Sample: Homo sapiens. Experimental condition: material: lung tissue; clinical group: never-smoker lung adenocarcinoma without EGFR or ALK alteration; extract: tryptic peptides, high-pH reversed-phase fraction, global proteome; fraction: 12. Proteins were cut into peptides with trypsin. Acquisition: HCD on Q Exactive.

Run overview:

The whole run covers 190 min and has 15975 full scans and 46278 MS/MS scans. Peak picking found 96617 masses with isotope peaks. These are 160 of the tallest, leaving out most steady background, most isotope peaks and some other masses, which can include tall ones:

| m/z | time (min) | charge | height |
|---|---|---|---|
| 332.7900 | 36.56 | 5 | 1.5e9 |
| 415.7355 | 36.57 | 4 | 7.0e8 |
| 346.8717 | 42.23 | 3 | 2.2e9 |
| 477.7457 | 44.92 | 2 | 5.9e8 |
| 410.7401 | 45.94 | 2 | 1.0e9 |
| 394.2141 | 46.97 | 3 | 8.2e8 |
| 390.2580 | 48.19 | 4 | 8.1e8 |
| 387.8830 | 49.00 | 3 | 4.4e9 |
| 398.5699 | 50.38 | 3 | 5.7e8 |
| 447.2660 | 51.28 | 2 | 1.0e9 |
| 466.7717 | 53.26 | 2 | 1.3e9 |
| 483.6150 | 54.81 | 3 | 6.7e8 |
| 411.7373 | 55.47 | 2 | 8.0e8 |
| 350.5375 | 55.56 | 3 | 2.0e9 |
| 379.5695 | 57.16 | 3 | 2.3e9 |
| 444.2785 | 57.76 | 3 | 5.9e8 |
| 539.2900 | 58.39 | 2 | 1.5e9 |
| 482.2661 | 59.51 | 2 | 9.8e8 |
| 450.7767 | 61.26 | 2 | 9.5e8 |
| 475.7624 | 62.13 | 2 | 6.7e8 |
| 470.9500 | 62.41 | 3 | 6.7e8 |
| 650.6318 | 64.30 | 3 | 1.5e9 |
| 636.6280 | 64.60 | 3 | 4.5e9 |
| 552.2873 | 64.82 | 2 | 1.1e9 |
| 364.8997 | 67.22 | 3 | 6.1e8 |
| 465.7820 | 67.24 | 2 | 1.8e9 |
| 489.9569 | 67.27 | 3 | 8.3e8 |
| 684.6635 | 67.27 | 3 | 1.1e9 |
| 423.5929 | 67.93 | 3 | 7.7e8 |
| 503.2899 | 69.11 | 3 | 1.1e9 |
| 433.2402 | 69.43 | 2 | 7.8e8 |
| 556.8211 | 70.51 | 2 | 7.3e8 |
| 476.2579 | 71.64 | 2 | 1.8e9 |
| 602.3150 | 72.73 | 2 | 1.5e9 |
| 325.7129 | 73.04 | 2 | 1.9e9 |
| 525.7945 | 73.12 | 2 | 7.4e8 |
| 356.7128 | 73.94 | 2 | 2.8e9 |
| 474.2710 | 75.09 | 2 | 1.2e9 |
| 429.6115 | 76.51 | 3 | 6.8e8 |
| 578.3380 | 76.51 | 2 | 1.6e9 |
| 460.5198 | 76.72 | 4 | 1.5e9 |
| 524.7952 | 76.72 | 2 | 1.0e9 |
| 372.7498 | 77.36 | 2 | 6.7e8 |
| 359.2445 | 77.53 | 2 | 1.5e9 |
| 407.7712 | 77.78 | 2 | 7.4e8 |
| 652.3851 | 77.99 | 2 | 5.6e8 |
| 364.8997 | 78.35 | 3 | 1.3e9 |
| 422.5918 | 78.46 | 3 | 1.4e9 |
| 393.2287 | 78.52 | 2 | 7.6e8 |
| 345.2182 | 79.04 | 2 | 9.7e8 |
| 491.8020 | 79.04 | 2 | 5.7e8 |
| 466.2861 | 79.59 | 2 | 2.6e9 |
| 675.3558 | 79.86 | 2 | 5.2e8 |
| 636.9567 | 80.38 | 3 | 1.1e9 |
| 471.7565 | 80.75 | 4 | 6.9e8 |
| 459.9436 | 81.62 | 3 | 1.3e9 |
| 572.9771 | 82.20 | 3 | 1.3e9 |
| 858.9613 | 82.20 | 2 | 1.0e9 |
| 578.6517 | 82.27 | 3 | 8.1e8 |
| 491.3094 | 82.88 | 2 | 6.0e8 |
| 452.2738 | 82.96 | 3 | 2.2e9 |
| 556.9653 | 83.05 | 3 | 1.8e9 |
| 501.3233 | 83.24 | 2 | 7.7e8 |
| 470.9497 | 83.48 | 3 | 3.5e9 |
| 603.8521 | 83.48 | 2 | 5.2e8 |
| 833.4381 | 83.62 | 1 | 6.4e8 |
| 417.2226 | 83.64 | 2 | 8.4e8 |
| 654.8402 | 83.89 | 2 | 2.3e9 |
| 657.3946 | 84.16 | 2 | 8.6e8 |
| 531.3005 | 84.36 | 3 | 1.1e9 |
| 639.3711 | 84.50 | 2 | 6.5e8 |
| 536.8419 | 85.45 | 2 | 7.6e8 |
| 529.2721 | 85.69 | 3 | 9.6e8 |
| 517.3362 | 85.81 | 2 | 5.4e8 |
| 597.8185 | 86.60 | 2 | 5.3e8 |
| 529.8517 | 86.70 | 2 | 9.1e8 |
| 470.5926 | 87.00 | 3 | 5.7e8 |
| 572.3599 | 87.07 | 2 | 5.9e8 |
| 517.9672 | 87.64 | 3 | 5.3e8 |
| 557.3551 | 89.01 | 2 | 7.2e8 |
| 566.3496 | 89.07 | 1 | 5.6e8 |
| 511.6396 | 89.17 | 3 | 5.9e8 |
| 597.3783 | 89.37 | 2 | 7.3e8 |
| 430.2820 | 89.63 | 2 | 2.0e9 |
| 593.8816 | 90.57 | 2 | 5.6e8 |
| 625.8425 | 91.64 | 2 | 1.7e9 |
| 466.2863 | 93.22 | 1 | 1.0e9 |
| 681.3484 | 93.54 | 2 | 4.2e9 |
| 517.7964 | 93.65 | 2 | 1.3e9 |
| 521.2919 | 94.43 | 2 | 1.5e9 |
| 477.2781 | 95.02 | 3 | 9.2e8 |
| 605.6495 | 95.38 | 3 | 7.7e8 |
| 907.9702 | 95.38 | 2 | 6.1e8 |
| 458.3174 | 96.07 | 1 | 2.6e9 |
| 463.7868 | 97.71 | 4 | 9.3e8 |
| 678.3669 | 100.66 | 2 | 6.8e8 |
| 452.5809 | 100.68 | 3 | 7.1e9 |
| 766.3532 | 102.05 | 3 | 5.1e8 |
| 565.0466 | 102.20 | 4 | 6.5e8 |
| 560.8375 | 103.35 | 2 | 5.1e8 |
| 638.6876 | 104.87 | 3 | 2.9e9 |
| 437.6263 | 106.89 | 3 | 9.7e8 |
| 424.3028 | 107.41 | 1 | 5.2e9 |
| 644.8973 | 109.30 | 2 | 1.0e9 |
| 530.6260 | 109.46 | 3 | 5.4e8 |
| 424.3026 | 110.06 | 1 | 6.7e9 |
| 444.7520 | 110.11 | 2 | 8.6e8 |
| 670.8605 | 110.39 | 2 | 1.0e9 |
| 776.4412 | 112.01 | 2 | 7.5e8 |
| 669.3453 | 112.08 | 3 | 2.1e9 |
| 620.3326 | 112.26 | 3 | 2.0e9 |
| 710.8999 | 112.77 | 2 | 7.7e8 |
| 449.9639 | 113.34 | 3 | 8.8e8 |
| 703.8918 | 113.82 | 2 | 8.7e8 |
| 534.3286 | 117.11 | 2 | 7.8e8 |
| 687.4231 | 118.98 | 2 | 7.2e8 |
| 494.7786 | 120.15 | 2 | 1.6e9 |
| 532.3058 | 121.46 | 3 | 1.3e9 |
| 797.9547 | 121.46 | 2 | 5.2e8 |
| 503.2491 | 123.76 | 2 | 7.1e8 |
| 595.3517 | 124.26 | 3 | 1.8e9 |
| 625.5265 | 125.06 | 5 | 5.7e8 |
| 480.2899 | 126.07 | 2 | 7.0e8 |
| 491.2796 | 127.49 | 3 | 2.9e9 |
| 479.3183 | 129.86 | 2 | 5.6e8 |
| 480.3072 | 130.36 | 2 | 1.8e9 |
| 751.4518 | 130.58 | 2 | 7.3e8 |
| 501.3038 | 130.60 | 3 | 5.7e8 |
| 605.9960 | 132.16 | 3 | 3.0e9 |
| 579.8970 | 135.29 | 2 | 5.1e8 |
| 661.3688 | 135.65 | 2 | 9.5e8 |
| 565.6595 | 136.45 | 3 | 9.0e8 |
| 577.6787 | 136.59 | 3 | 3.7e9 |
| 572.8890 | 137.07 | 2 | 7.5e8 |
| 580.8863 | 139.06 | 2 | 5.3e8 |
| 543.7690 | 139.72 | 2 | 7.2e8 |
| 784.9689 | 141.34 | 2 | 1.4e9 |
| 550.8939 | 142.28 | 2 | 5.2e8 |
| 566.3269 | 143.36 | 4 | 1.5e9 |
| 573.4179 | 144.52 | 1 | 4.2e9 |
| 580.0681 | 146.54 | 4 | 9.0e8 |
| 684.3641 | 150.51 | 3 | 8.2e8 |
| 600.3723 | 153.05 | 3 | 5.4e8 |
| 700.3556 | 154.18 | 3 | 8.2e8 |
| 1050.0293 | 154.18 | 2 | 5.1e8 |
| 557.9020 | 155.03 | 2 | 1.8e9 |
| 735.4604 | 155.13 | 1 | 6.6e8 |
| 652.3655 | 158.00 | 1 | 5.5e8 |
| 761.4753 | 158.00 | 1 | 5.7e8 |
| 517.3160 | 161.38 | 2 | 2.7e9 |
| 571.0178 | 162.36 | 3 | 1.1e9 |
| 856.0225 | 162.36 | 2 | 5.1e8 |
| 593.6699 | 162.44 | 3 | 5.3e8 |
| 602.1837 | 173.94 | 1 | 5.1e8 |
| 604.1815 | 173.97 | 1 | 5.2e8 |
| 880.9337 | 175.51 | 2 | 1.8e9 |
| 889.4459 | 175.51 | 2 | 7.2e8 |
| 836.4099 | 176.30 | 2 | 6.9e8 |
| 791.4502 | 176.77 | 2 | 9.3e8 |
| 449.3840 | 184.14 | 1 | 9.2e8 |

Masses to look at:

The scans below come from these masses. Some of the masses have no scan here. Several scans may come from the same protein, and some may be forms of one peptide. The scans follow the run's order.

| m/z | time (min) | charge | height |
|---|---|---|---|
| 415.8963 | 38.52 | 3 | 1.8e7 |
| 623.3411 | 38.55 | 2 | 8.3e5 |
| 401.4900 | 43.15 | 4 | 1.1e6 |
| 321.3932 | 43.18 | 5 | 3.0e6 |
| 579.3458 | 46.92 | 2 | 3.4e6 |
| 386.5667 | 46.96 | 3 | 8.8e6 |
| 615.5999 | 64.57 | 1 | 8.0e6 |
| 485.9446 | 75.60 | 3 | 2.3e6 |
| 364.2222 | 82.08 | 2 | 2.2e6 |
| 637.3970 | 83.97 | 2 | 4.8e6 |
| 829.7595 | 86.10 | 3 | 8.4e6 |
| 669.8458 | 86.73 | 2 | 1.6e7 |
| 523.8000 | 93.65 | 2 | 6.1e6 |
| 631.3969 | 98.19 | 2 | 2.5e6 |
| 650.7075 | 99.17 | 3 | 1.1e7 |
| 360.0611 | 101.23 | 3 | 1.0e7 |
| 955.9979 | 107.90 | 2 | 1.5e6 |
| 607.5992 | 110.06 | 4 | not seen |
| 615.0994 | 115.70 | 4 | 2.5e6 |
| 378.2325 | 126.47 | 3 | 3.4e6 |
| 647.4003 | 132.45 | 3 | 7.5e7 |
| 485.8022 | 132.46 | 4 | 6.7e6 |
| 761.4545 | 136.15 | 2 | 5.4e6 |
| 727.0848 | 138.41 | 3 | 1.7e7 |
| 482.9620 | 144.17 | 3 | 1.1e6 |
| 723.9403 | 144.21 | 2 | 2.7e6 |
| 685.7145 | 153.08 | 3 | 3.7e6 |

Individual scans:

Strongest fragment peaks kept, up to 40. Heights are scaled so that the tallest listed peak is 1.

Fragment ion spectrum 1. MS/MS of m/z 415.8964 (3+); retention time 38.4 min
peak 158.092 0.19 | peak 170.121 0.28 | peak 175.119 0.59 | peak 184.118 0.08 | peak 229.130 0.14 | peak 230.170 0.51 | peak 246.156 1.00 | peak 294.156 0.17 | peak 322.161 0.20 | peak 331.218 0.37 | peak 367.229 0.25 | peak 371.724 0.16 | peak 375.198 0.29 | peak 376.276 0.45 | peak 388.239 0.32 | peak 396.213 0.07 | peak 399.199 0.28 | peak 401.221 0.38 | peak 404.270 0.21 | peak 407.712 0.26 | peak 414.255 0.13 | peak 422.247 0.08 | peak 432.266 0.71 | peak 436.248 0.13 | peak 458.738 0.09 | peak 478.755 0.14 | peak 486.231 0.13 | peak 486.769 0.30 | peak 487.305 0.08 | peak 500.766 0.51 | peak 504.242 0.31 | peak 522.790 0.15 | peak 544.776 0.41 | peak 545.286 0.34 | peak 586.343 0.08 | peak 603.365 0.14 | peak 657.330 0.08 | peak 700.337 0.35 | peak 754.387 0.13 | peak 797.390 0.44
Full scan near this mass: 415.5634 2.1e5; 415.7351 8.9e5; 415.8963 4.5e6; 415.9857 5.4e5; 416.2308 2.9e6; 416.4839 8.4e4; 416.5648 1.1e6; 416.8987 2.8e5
Peak identities: y1-NH3 at 158.09; y1 at 175.12; y2-NH3 at 229.13; whole tag at 230.17; y2 at 246.16; y5-NH3++ at 322.16; b1 at 331.22; b5++ at 371.72; y3 at 375.20; y7-NH3++ at 399.20; a2 at 404.27; y7++ at 407.71; b2-H2O at 414.26; b2 at 432.27; b6++ at 436.25; y4-H2O at 486.23; b7++ at 500.77; y4 at 504.24; b4 at 586.34; y6-NH3 at 700.34; y7-NH3 at 797.39
Likeliest peptide: (+229.16)-TTPGREEAR
Estimated probability: 99%

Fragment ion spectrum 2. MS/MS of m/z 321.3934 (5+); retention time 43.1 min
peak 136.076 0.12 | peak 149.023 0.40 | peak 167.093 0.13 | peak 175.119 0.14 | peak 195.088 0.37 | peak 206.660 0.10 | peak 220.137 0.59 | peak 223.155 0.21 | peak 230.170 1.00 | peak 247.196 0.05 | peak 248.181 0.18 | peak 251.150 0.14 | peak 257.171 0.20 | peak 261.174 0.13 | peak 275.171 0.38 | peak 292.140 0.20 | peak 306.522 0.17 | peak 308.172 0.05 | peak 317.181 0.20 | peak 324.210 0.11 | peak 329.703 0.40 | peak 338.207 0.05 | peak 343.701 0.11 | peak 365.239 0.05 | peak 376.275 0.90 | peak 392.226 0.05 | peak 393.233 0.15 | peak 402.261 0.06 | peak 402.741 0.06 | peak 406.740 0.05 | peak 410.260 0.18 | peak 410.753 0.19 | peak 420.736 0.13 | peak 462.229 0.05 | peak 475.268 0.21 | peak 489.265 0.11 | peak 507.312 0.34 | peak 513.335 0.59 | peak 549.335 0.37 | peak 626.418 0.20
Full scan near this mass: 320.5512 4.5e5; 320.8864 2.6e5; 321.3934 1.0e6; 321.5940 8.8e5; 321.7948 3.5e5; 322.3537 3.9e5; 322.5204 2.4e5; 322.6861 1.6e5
Peak identities: immonium Y at 136.08; int GH-CO at 167.09; int GH at 195.09; int HI-CO at 223.16; whole tag at 230.17; int HI at 251.15; y2++ at 257.17; b2++ at 275.17; int HPG at 292.14; y6+++ at 306.52; int GHI at 308.17; b3++ at 343.70; a1 at 365.24; y1 at 376.28; b4++ at 392.23; b1 at 393.23; y5++ at 410.75; b5++ at 420.74; b6++ at 489.27; y2 at 513.34; b2 at 549.34; y3 at 626.42
Likeliest peptide: (+229.16)-YRHPGHIHK(+229.16)
Estimated probability: 99%

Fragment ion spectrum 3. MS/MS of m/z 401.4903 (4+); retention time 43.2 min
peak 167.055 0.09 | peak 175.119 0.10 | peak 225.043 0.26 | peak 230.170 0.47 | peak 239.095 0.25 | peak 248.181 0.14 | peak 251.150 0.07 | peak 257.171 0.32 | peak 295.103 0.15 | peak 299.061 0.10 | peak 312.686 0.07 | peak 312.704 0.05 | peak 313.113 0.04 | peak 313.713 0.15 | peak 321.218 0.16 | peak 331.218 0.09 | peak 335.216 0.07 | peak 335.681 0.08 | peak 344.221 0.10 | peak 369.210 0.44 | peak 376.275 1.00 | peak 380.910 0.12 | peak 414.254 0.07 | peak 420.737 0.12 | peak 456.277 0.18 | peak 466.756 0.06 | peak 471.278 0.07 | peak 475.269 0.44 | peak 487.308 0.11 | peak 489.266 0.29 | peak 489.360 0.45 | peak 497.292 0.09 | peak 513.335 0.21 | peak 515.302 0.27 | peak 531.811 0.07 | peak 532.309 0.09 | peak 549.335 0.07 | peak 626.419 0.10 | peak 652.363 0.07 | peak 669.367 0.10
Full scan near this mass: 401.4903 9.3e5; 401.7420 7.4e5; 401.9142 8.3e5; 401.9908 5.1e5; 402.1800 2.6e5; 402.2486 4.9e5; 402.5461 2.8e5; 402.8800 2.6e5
The same neutral mass as scan 2, in a different charge state and at about the same time. The peaks in common include scan 2's b2, b5++, b6++, y1, y2, y2++ and y3.
Peak identities: whole tag at 230.17; y2++ at 257.17; y3++ at 313.71; y1 at 376.28; b5++ at 420.74; b6++ at 489.27; y2 at 513.34; b2-NH3 at 532.31; b2 at 549.34; y3 at 626.42; b3-NH3 at 669.37
Likeliest peptide: (+229.16)-YRHPGHIHK(+229.16)
Estimated probability: 99%

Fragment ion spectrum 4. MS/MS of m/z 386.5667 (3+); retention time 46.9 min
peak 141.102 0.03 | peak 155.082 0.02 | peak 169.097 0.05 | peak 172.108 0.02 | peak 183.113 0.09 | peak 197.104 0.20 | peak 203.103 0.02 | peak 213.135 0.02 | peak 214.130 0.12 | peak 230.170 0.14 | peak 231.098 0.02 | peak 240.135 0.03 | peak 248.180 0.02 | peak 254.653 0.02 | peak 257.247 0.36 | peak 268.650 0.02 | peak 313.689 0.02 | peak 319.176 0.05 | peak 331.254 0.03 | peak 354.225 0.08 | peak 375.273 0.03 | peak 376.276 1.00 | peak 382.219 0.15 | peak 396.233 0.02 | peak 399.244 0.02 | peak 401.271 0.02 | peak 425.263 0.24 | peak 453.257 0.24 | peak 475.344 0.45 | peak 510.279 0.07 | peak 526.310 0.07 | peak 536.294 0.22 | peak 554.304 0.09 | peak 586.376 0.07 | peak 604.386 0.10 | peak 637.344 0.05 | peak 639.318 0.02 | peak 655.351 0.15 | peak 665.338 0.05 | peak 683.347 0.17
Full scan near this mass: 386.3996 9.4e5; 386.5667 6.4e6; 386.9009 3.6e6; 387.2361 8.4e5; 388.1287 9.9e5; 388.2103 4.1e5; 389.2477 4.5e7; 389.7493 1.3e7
Peak identities: int PA-CO at 141.10; int PA at 169.10; b2-NH3 at 197.10; int TE-CO at 203.10; b2 at 214.13; whole tag at 230.17; int TE at 231.10; int PAA at 240.14; b6-H2O++ at 268.65; a4 at 354.23; y1 at 376.28; b4 at 382.22; int RPAA at 396.23; a5 at 425.26; b5 at 453.26; y2 at 475.34; a6 at 526.31; b6-H2O at 536.29; b6 at 554.30; y3-H2O at 586.38; y3 at 604.39; a7 at 655.35; b7-H2O at 665.34; b7 at 683.35
Likeliest peptide: GRPAATEVK(+229.16)
Estimated probability: 99%

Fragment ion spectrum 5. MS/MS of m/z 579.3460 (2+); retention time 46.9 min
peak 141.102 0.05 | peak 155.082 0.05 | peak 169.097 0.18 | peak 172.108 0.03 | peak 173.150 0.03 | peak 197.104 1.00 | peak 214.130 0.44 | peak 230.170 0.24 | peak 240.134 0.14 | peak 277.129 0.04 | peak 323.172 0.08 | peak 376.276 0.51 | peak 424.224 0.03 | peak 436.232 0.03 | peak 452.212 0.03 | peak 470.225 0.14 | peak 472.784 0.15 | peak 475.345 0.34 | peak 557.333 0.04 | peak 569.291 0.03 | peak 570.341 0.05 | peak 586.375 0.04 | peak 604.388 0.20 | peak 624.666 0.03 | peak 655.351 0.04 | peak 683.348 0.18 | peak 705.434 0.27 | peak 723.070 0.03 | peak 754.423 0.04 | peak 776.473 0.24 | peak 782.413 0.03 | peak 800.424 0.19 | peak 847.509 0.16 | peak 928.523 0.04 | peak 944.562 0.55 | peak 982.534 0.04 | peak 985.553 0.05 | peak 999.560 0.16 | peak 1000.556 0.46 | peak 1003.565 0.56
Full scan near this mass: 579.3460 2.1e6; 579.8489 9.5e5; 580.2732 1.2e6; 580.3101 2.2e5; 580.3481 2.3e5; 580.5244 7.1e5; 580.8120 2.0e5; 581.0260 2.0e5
The same neutral mass as scan 4, at another charge and at about the same time. Recurring here: scan 4's b2, b7, y1, y2 and y3.
Peak identities: int PA-CO at 141.10; int PA at 169.10; b2-NH3 at 197.10; b2 at 214.13; whole tag at 230.17; int PAA at 240.13; y1 at 376.28; b5-NH3 at 436.23; int PAATE at 470.23; y7++ at 472.78; y2 at 475.35; int PAATEV at 569.29; parent-H2O++ at 570.34; y3-H2O at 586.38; y3 at 604.39; a7 at 655.35; b7 at 683.35; y4 at 705.43; a8 at 754.42; y5 at 776.47; b8 at 782.41; y6 at 847.51; y7 at 944.56
Likeliest peptide: GRPAATEVK(+229.16)
Estimated probability: 99%

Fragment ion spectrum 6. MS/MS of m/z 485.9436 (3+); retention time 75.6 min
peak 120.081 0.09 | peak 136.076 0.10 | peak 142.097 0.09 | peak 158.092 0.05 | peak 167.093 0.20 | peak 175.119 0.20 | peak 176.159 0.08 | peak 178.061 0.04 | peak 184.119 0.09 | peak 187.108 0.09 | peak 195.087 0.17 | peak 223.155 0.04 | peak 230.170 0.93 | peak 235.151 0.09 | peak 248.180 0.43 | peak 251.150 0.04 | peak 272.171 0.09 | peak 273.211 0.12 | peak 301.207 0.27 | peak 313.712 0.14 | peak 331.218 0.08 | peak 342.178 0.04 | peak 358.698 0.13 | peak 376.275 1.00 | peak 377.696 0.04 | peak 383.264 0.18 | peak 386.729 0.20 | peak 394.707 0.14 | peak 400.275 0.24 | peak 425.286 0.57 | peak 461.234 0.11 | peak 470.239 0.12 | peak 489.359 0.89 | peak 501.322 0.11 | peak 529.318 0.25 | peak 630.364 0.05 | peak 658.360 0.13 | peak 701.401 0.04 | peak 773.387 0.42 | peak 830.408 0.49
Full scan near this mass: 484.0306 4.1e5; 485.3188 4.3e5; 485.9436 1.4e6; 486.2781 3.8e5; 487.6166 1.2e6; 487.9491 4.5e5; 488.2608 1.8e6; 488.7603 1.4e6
Peak identities: int GH-CO at 167.09; int GH at 195.09; int HL-CO at 223.16; whole tag at 230.17; int HL at 251.15; a1 at 273.21; b1 at 301.21; y3++ at 313.71; y1 at 376.28; b2 at 400.28; y2 at 489.36; a3 at 501.32; b3 at 529.32; a4 at 630.36; b4 at 658.36; b5 at 773.39; b6 at 830.41
Likeliest peptide: (+229.16)-AVEEDGHLK(+229.16)
Estimated probability: 99%

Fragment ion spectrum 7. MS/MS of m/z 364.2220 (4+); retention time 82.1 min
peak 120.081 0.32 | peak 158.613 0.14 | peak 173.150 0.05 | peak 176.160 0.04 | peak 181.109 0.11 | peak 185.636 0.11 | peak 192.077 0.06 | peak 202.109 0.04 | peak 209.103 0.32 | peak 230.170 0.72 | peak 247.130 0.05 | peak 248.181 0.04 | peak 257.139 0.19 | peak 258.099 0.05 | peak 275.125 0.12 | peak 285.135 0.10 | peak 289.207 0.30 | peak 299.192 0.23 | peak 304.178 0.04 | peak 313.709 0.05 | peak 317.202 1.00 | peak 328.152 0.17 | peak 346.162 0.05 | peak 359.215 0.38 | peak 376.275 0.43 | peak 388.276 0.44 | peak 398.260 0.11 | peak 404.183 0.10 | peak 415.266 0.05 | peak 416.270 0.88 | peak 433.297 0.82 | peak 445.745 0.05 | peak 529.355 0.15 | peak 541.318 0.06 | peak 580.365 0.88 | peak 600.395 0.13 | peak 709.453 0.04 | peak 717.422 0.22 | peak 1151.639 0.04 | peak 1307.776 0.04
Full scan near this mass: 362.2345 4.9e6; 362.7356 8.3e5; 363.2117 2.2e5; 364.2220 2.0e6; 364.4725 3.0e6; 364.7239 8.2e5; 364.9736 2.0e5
Peak identities: none made
Likeliest peptide: unidentified

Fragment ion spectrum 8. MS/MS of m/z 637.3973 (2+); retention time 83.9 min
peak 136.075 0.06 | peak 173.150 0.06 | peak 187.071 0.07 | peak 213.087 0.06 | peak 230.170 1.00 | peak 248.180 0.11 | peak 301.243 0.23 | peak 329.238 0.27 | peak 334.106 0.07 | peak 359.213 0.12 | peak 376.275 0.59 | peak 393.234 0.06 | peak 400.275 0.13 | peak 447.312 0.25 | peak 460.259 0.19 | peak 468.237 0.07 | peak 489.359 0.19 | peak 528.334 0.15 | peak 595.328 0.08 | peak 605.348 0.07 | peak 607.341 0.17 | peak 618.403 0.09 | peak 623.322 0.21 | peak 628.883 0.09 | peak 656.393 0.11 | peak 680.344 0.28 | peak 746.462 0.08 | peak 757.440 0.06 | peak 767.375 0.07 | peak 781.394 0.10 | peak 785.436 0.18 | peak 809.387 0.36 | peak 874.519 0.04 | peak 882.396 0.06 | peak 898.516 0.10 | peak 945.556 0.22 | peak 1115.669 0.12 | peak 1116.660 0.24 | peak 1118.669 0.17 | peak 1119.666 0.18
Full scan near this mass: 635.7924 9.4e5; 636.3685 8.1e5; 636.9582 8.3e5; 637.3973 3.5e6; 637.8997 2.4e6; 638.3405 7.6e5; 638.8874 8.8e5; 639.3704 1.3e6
Peak identities: whole tag at 230.17; a1 at 301.24; b1 at 329.24; y1 at 376.28; b2 at 400.28; y2 at 489.36; b3 at 528.33; y3 at 618.40; parent-NH3++ at 628.88; b4 at 656.39; y4 at 746.46; a5 at 757.44; b5 at 785.44; y5 at 874.52; b6 at 898.52; y6 at 945.56
Likeliest peptide: (+229.16)-VAQQEIK(+229.16)
Estimated probability: 99%

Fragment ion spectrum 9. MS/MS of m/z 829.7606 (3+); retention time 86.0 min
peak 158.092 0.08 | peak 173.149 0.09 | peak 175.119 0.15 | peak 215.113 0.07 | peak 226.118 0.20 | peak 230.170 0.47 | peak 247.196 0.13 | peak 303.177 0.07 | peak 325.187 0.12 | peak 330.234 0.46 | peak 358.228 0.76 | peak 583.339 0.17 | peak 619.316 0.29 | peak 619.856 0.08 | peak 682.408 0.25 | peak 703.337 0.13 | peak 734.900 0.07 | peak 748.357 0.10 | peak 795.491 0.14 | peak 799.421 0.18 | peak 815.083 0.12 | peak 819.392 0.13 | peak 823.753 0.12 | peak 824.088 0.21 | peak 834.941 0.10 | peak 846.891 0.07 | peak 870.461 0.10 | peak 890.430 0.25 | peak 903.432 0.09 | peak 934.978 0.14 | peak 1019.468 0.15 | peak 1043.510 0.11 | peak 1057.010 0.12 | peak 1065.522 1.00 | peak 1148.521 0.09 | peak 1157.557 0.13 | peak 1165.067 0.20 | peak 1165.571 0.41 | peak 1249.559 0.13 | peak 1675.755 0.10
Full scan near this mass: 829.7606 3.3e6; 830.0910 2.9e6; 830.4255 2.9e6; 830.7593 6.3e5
Peak identities: y1-NH3 at 158.09; y1 at 175.12; y2-NH3 at 215.11; int PQ at 226.12; whole tag at 230.17; y3 at 303.18; int PQV at 325.19; a1 at 330.23; b1 at 358.23; b3 at 583.34; y6 at 619.32; b9++ at 619.86; b4 at 682.41; y13++ at 703.34; b11++ at 734.90; y7 at 748.36; b5 at 795.49; b12++ at 799.42; y8 at 819.39; parent-H2O+++ at 823.75; parent-NH3+++ at 824.09; b13++ at 834.94; y16++ at 846.89; b14++ at 870.46; y9 at 890.43; y17++ at 903.43; b15++ at 934.98; y10 at 1019.47; y20-NH3++ at 1057.01; y20++ at 1065.52; y11 at 1148.52; y12 at 1249.56; y16-NH3 at 1675.76
Likeliest peptide: (+229.16)-QPQVLGTERTEEAAESQTAGR
Estimated probability: 99%

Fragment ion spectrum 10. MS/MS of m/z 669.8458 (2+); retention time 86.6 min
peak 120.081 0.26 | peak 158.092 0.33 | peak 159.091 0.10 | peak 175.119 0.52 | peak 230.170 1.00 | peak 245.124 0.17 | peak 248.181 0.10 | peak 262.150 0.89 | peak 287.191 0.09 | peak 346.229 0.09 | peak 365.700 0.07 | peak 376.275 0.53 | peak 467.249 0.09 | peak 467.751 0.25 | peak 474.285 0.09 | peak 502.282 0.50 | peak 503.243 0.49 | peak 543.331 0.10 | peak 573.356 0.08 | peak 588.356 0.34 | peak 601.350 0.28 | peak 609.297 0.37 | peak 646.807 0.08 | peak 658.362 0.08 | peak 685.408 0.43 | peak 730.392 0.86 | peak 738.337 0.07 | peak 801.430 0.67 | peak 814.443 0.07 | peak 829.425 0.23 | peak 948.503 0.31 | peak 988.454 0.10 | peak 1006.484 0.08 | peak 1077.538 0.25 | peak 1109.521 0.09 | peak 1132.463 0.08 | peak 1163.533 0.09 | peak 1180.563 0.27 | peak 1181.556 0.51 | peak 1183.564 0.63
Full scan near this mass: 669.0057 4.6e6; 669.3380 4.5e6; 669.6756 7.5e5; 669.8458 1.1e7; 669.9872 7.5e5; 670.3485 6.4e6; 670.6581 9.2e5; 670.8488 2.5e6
Peak identities: immonium F at 120.08; y1-NH3 at 158.09; y1 at 175.12; whole tag at 230.17; y2-NH3 at 245.12; y2 at 262.15; b1 at 287.19; a2 at 346.23; a3 at 474.29; b3 at 502.28; a4 at 573.36; b4 at 601.35; y5 at 609.30; b5 at 730.39; y6 at 738.34; b6 at 801.43; b7 at 948.50; b8 at 1077.54
Likeliest peptide: (+229.16)-GSQVEAFESR
Estimated probability: 99%

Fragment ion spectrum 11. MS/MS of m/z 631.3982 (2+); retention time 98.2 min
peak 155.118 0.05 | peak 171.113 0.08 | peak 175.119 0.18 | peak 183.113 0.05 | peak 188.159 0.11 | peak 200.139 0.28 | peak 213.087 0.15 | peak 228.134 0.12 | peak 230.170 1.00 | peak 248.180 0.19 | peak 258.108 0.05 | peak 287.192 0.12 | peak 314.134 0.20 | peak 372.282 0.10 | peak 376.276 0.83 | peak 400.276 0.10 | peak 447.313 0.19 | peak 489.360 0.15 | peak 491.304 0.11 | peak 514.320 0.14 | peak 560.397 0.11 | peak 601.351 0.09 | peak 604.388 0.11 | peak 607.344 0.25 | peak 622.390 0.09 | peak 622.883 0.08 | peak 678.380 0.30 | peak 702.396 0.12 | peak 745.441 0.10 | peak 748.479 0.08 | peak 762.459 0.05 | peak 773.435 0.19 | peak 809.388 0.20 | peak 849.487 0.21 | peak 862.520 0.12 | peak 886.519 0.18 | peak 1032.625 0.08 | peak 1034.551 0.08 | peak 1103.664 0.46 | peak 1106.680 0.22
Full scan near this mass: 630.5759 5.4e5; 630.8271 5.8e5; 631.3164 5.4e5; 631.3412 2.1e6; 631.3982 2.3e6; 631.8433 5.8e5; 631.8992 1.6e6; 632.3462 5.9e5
Peak identities: whole tag at 230.17; b1 at 287.19; a2 at 372.28; y1 at 376.28; b2 at 400.28; y2 at 489.36; b3 at 514.32; y3 at 560.40; b4 at 601.35; parent-H2O++ at 622.39; parent-NH3++ at 622.88; b5 at 702.40; a6 at 745.44; y5 at 748.48; b6 at 773.44; y6 at 862.52; b7 at 886.52
Likeliest peptide: (+229.16)-GLNSTALK(+229.16)
Estimated probability: 99%

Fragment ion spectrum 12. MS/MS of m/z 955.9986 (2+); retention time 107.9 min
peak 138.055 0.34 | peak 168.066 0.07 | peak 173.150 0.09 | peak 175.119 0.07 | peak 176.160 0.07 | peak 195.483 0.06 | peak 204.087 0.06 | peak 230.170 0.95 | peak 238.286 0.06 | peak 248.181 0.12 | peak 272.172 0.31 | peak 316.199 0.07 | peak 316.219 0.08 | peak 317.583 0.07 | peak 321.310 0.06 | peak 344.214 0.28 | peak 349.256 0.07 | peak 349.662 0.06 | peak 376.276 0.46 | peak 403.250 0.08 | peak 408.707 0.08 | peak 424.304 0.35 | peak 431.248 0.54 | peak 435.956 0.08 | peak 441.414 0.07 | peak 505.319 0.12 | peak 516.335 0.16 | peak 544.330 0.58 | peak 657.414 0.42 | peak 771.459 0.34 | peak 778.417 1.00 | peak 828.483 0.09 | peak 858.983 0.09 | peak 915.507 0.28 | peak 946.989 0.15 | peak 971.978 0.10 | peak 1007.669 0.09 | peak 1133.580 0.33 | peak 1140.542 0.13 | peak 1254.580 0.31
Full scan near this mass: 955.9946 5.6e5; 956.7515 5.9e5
Peak identities: whole tag at 230.17; a1 at 316.22; b1 at 344.21; y1 at 376.28; a2 at 403.25; b2 at 431.25; y2 at 505.32; a3 at 516.34; b3 at 544.33; b4 at 657.41; b5 at 771.46; y5 at 778.42; b6 at 828.48; b7 at 915.51; parent-H2O++ at 946.99; b8 at 1133.58; y8 at 1140.54; y9 at 1254.58
Likeliest peptide: (+229.16)-NSLLNGSW(+31.99)GSEEK(+229.16)
Estimated probability: 90%

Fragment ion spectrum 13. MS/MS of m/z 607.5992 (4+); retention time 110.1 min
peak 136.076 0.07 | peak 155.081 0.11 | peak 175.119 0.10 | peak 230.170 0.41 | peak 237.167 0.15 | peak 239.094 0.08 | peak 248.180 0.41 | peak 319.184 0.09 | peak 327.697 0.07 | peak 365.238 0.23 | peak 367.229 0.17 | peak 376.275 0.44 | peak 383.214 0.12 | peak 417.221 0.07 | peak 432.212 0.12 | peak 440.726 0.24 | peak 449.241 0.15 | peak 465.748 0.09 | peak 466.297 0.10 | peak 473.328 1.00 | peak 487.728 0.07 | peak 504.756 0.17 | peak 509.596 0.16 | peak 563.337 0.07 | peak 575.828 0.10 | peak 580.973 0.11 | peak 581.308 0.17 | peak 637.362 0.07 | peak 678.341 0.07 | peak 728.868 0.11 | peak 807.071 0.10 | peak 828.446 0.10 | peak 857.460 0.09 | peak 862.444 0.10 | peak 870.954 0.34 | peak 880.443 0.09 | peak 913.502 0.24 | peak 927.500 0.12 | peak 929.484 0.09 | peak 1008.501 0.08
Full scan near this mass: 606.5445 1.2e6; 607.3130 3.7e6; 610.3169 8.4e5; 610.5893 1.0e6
Peak identities: whole tag at 230.17; y2++ at 237.17; y1 at 376.28; y2 at 473.33; b14+++ at 580.97; b14+++ isotope at 581.31; b10-NH3++ at 678.34; b11-NH3++ at 728.87; b14-NH3++ at 862.44; b14++ at 870.95; b15++ at 927.50; b6 at 929.48
Likeliest peptide: (+229.16)-RLEGEDSARETPIGLVPK(+229.16) selected as M+2
Estimated probability: 55%

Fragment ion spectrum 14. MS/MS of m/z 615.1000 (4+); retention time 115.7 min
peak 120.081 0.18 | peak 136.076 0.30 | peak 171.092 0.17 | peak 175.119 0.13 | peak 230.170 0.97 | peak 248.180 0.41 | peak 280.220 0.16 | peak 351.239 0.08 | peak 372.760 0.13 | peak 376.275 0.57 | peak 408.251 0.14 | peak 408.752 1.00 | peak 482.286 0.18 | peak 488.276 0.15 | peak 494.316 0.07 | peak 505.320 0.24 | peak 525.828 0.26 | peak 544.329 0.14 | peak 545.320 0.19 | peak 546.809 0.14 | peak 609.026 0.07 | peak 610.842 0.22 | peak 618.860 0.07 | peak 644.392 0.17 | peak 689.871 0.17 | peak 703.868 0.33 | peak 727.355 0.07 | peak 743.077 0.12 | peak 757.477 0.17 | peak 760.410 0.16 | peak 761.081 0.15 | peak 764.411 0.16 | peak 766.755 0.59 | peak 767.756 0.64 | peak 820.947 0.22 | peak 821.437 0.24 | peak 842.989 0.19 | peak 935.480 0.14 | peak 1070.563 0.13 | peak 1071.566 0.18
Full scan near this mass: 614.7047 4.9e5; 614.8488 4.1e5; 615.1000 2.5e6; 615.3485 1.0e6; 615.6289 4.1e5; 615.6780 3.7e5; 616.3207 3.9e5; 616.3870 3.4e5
Peak identities: immonium F at 120.08; immonium Y at 136.08; whole tag at 230.17; b2++ at 351.24; y1 at 376.28; b3++ at 408.75; b4++ at 482.29; y2 at 505.32; y6++ at 525.83; b5++ at 546.81; b6++ at 610.84; y8++ at 618.86; y3-NH3 at 644.39; b8++ at 703.87; y4-NH3 at 757.48; b9++ at 760.41; y11++ at 820.95; y13++ at 935.48
Likeliest peptide: (+229.16)-K(+229.16)NDFEQGELYLREK(+229.16) selected as M+1
Estimated probability: 99%

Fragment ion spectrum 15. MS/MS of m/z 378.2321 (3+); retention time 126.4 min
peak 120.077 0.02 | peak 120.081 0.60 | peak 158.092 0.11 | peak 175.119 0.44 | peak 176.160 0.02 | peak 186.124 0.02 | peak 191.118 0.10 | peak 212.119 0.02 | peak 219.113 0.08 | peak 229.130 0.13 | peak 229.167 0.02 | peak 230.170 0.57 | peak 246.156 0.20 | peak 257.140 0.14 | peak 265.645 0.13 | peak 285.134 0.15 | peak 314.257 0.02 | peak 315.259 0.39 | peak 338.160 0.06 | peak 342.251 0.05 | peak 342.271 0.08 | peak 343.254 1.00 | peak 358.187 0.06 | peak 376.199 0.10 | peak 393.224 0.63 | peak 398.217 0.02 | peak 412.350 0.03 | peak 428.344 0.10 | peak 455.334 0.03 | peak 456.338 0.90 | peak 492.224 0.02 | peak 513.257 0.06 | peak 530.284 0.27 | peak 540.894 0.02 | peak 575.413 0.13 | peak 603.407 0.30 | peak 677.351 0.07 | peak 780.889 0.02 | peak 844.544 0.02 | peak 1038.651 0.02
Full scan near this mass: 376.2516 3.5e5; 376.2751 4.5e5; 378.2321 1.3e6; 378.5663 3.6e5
Peak identities: immonium F at 120.08; y1-NH3 at 158.09; y1 at 175.12; int FA-CO at 191.12; int FA at 219.11; y2-NH3 at 229.13; whole tag at 230.17; y2 at 246.16; int FH-CO at 257.14; y4++ at 265.65; int FH at 285.13; a1 at 315.26; b1 at 343.25; y3-NH3 at 376.20; y3 at 393.22; int LFH at 398.22; a2 at 428.34; b2 at 456.34; y4-NH3 at 513.26; y4 at 530.28; a3 at 575.41; b3 at 603.41; y5 at 677.35
Likeliest peptide: (+229.16)-ILFHFAR
Estimated probability: 99%

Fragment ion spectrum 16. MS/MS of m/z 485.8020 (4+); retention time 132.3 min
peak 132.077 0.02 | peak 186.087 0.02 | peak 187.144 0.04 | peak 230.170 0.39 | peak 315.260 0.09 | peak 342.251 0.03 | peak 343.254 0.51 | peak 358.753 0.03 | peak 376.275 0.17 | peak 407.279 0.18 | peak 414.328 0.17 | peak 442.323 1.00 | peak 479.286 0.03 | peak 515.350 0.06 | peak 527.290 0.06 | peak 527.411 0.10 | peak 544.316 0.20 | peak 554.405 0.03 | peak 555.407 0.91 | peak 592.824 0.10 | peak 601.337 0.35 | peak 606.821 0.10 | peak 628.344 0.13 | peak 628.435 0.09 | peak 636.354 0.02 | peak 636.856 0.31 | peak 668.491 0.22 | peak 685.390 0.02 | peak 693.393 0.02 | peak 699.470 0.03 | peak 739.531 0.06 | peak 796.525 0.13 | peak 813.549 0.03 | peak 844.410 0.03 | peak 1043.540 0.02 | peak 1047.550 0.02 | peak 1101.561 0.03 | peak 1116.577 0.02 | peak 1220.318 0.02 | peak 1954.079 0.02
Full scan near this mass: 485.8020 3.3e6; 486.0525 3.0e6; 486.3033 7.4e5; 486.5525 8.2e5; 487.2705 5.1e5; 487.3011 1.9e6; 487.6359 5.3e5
Peak identities: int AN at 186.09; whole tag at 230.17; a1 at 315.26; b1 at 343.25; y4++ at 358.75; y1 at 376.28; y5++ at 407.28; a2 at 414.33; b2 at 442.32; y2-NH3 at 515.35; a3 at 527.41; y7++ at 544.32; b3 at 555.41; y8-NH3++ at 592.82; y8++ at 601.34; y9-NH3++ at 628.34; y3-NH3 at 628.44; y9++ at 636.86; b4 at 668.49; y10++ at 693.39; y4-NH3 at 699.47; b5 at 739.53; y5-NH3 at 796.53; y5 at 813.55
Likeliest peptide: (+229.16)-LVILANNC(+57.02)PALRK(+229.16)
Estimated probability: 99%

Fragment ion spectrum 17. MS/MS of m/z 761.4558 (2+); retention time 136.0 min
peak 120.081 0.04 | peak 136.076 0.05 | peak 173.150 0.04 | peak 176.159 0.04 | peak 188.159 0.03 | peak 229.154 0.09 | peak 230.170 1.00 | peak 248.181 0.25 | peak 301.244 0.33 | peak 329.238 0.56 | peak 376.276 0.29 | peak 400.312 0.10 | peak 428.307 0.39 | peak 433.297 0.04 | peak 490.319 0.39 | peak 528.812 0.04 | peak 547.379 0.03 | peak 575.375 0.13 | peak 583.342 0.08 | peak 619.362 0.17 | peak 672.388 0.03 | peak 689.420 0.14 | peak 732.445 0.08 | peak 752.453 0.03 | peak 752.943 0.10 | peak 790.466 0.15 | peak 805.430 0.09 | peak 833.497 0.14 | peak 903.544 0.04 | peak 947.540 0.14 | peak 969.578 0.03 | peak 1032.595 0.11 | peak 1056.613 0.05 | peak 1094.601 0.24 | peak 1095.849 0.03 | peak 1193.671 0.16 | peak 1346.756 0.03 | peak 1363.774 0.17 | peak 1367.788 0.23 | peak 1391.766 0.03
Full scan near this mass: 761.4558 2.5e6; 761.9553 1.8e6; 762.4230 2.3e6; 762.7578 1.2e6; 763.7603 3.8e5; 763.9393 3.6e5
Peak identities: immonium F at 120.08; whole tag at 230.17; a1 at 301.24; b1 at 329.24; y1 at 376.28; a2 at 400.31; b2 at 428.31; y2 at 433.30; y3 at 490.32; a3 at 547.38; b3 at 575.38; y4 at 619.36; b4-NH3 at 672.39; b4 at 689.42; y5 at 732.45; parent-H2O++ at 752.45; parent-NH3++ at 752.94; b5 at 790.47; y6 at 833.50; b6 at 903.54; y7 at 947.54; b7 at 1032.60; y8 at 1094.60; y9 at 1193.67
Likeliest peptide: (+229.16)-VVFNTLQ(+0.98)GGK(+229.16)
Estimated probability: 99%

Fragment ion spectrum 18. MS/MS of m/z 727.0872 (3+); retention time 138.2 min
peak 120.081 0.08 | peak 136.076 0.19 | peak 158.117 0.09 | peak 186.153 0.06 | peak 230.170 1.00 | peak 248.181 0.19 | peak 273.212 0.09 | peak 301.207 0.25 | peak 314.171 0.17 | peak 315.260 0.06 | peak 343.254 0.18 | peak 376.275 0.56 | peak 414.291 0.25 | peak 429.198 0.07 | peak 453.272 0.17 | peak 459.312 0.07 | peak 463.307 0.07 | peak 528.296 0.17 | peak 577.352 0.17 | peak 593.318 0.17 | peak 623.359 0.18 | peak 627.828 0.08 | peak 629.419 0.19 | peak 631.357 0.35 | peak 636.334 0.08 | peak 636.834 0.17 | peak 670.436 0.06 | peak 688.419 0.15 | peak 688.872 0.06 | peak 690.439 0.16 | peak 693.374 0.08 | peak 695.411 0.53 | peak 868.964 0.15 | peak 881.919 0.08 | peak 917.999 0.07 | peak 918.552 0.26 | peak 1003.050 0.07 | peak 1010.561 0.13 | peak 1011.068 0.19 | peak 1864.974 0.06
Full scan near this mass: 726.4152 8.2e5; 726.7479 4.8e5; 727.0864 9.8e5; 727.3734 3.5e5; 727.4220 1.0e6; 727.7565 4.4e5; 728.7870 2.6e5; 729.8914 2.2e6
Peak identities: immonium Y at 136.08; whole tag at 230.17; a1 at 273.21; b1 at 301.21; y1 at 376.28; b2 at 414.29; y6++ at 453.27; y2 at 463.31; b3 at 577.35; y9++ at 631.36; y10++ at 688.87; b4 at 690.44; b6 at 918.55
Likeliest peptide: (+229.16)-AIYILDLQDRNTASK(+229.16)
Estimated probability: 99%

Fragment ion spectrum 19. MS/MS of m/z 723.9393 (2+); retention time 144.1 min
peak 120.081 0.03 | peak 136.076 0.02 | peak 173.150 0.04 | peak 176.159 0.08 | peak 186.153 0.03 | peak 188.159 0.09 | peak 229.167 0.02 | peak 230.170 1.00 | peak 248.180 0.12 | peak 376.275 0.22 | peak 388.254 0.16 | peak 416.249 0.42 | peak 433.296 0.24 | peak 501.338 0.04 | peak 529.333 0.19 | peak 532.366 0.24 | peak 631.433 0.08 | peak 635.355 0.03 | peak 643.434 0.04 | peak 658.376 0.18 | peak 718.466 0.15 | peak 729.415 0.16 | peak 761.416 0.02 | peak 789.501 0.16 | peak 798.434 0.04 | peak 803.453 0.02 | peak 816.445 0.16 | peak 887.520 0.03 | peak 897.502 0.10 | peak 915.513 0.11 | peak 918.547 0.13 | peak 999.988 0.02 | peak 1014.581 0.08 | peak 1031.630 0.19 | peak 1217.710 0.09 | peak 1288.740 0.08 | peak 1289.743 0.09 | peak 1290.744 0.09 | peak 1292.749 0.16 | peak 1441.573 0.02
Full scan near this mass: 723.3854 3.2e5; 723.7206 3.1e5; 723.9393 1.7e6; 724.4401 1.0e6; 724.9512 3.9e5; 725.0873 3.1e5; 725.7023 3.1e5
Peak identities: whole tag at 230.17; y1 at 376.28; a1 at 388.25; b1 at 416.25; y2 at 433.30; a2 at 501.34; b2 at 529.33; y3 at 532.37; y4 at 631.43; b3 at 658.38; y5 at 718.47; b4 at 729.42; y6 at 789.50; b5-H2O at 798.43; b5 at 816.45; a6 at 887.52; b6-H2O at 897.50; b6 at 915.51; y7 at 918.55; b7 at 1014.58; y8 at 1031.63
Likeliest peptide: (+229.16)-WLEASVVGK(+229.16)
Estimated probability: 99%

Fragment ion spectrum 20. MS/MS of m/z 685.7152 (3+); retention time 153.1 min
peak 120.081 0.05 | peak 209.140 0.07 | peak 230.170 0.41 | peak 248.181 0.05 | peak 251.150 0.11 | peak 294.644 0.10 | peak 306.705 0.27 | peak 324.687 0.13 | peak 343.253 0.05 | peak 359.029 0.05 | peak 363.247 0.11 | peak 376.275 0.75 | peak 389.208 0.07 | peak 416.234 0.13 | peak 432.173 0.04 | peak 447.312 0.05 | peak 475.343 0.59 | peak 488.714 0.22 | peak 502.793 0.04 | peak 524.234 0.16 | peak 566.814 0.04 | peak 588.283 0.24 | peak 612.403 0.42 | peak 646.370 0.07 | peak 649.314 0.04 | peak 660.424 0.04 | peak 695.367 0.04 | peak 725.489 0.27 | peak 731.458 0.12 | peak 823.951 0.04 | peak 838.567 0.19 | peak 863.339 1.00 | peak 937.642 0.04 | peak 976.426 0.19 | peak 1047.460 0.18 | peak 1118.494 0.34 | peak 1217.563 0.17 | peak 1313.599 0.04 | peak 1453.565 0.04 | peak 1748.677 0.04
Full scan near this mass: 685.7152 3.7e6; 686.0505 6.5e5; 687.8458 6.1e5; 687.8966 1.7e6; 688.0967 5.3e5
Peak identities: whole tag at 230.17; int LH at 251.15; y3++ at 306.71; y4++ at 363.25; y1 at 376.28; b2 at 416.23; y2 at 475.34; b4 at 588.28; y3 at 612.40; y4 at 725.49; y5 at 838.57; b6 at 863.34; y6 at 937.64; b7 at 976.43; b8 at 1047.46; b9 at 1118.49; b10 at 1217.56
Likeliest peptide: (+229.16)-ADGDC(+57.02)DLAAVILHVK(+229.16)
Estimated probability: 99%

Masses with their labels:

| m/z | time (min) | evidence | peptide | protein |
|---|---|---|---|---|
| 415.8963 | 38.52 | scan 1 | (+229.16)-TTPGREEAR | APOBR |
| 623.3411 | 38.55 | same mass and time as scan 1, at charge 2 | (+229.16)-TTPGREEAR | APOBR |
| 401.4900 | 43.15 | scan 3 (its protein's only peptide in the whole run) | (+229.16)-YRHPGHIHK(+229.16) | MCAT (rests on one peptide) |
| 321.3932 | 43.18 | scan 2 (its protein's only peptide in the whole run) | (+229.16)-YRHPGHIHK(+229.16) | MCAT (rests on one peptide) |
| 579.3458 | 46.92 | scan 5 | GRPAATEVK(+229.16) | PSIP1 |
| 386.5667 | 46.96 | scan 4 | GRPAATEVK(+229.16) | PSIP1 |
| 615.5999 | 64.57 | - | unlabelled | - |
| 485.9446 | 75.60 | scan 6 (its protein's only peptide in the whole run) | (+229.16)-AVEEDGHLK(+229.16) | USP36 (rests on one peptide) |
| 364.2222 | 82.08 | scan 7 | unlabelled | - |
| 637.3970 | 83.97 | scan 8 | (+229.16)-VAQQEIK(+229.16) | ITPR1 |
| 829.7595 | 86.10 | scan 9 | (+229.16)-QPQVLGTERTEEAAESQTAGR | APOBR |
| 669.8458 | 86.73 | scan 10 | (+229.16)-GSQVEAFESR | APOBR |
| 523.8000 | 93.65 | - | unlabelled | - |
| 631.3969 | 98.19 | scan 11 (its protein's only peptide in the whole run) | (+229.16)-GLNSTALK(+229.16) | LACTB (rests on one peptide) |
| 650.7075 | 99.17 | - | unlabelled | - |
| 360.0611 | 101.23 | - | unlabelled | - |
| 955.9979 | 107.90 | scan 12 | (+229.16)-NSLLNGSW(+31.99)GSEEK(+229.16) | LGALS4 |
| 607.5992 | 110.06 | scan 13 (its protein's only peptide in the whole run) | (+229.16)-RLEGEDSARETPIGLVPK(+229.16) selected as M+2 (uncertain) | PCK2, if the peptide is right (rests on one peptide) |
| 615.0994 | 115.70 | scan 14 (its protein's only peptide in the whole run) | (+229.16)-K(+229.16)NDFEQGELYLREK(+229.16) selected as M+1 | LACTB (rests on one peptide) |
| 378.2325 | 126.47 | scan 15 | (+229.16)-ILFHFAR | GGA1 |
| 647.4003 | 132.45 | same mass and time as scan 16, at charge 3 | (+229.16)-LVILANNC(+57.02)PALRK(+229.16) | RPL30 |
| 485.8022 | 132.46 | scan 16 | (+229.16)-LVILANNC(+57.02)PALRK(+229.16) | RPL30 |
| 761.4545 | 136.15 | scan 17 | (+229.16)-VVFNTLQ(+0.98)GGK(+229.16) | LGALS4 |
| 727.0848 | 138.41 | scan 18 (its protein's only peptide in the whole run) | (+229.16)-AIYILDLQDRNTASK(+229.16) | IFT172 (rests on one peptide) |
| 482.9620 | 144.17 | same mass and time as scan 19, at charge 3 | (+229.16)-WLEASVVGK(+229.16) | THBS3 |
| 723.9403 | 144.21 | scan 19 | (+229.16)-WLEASVVGK(+229.16) | THBS3 |
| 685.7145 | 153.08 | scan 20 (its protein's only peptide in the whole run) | (+229.16)-ADGDC(+57.02)DLAAVILHVK(+229.16) | CCL28 (rests on one peptide) |

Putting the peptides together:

- Scans 1, 9 and 10: 3 peptides of Apolipoprotein B receptor (APOBR, Q0VD83). These scans cover residues 285-293, 427-447 and 823-832 of its 1097 residues.
- Scans 11 and 14: 2 peptides of Serine beta-lactamase-like protein LACTB, mitochondrial (LACTB, P83111). These scans cover residues 284-297 and 529-536 of its 547 residues.
- Scans 12 and 17: 2 peptides of Galectin-4 (LGALS4, P56470). These scans cover residues 74-83 and 249-261 of its 323 residues.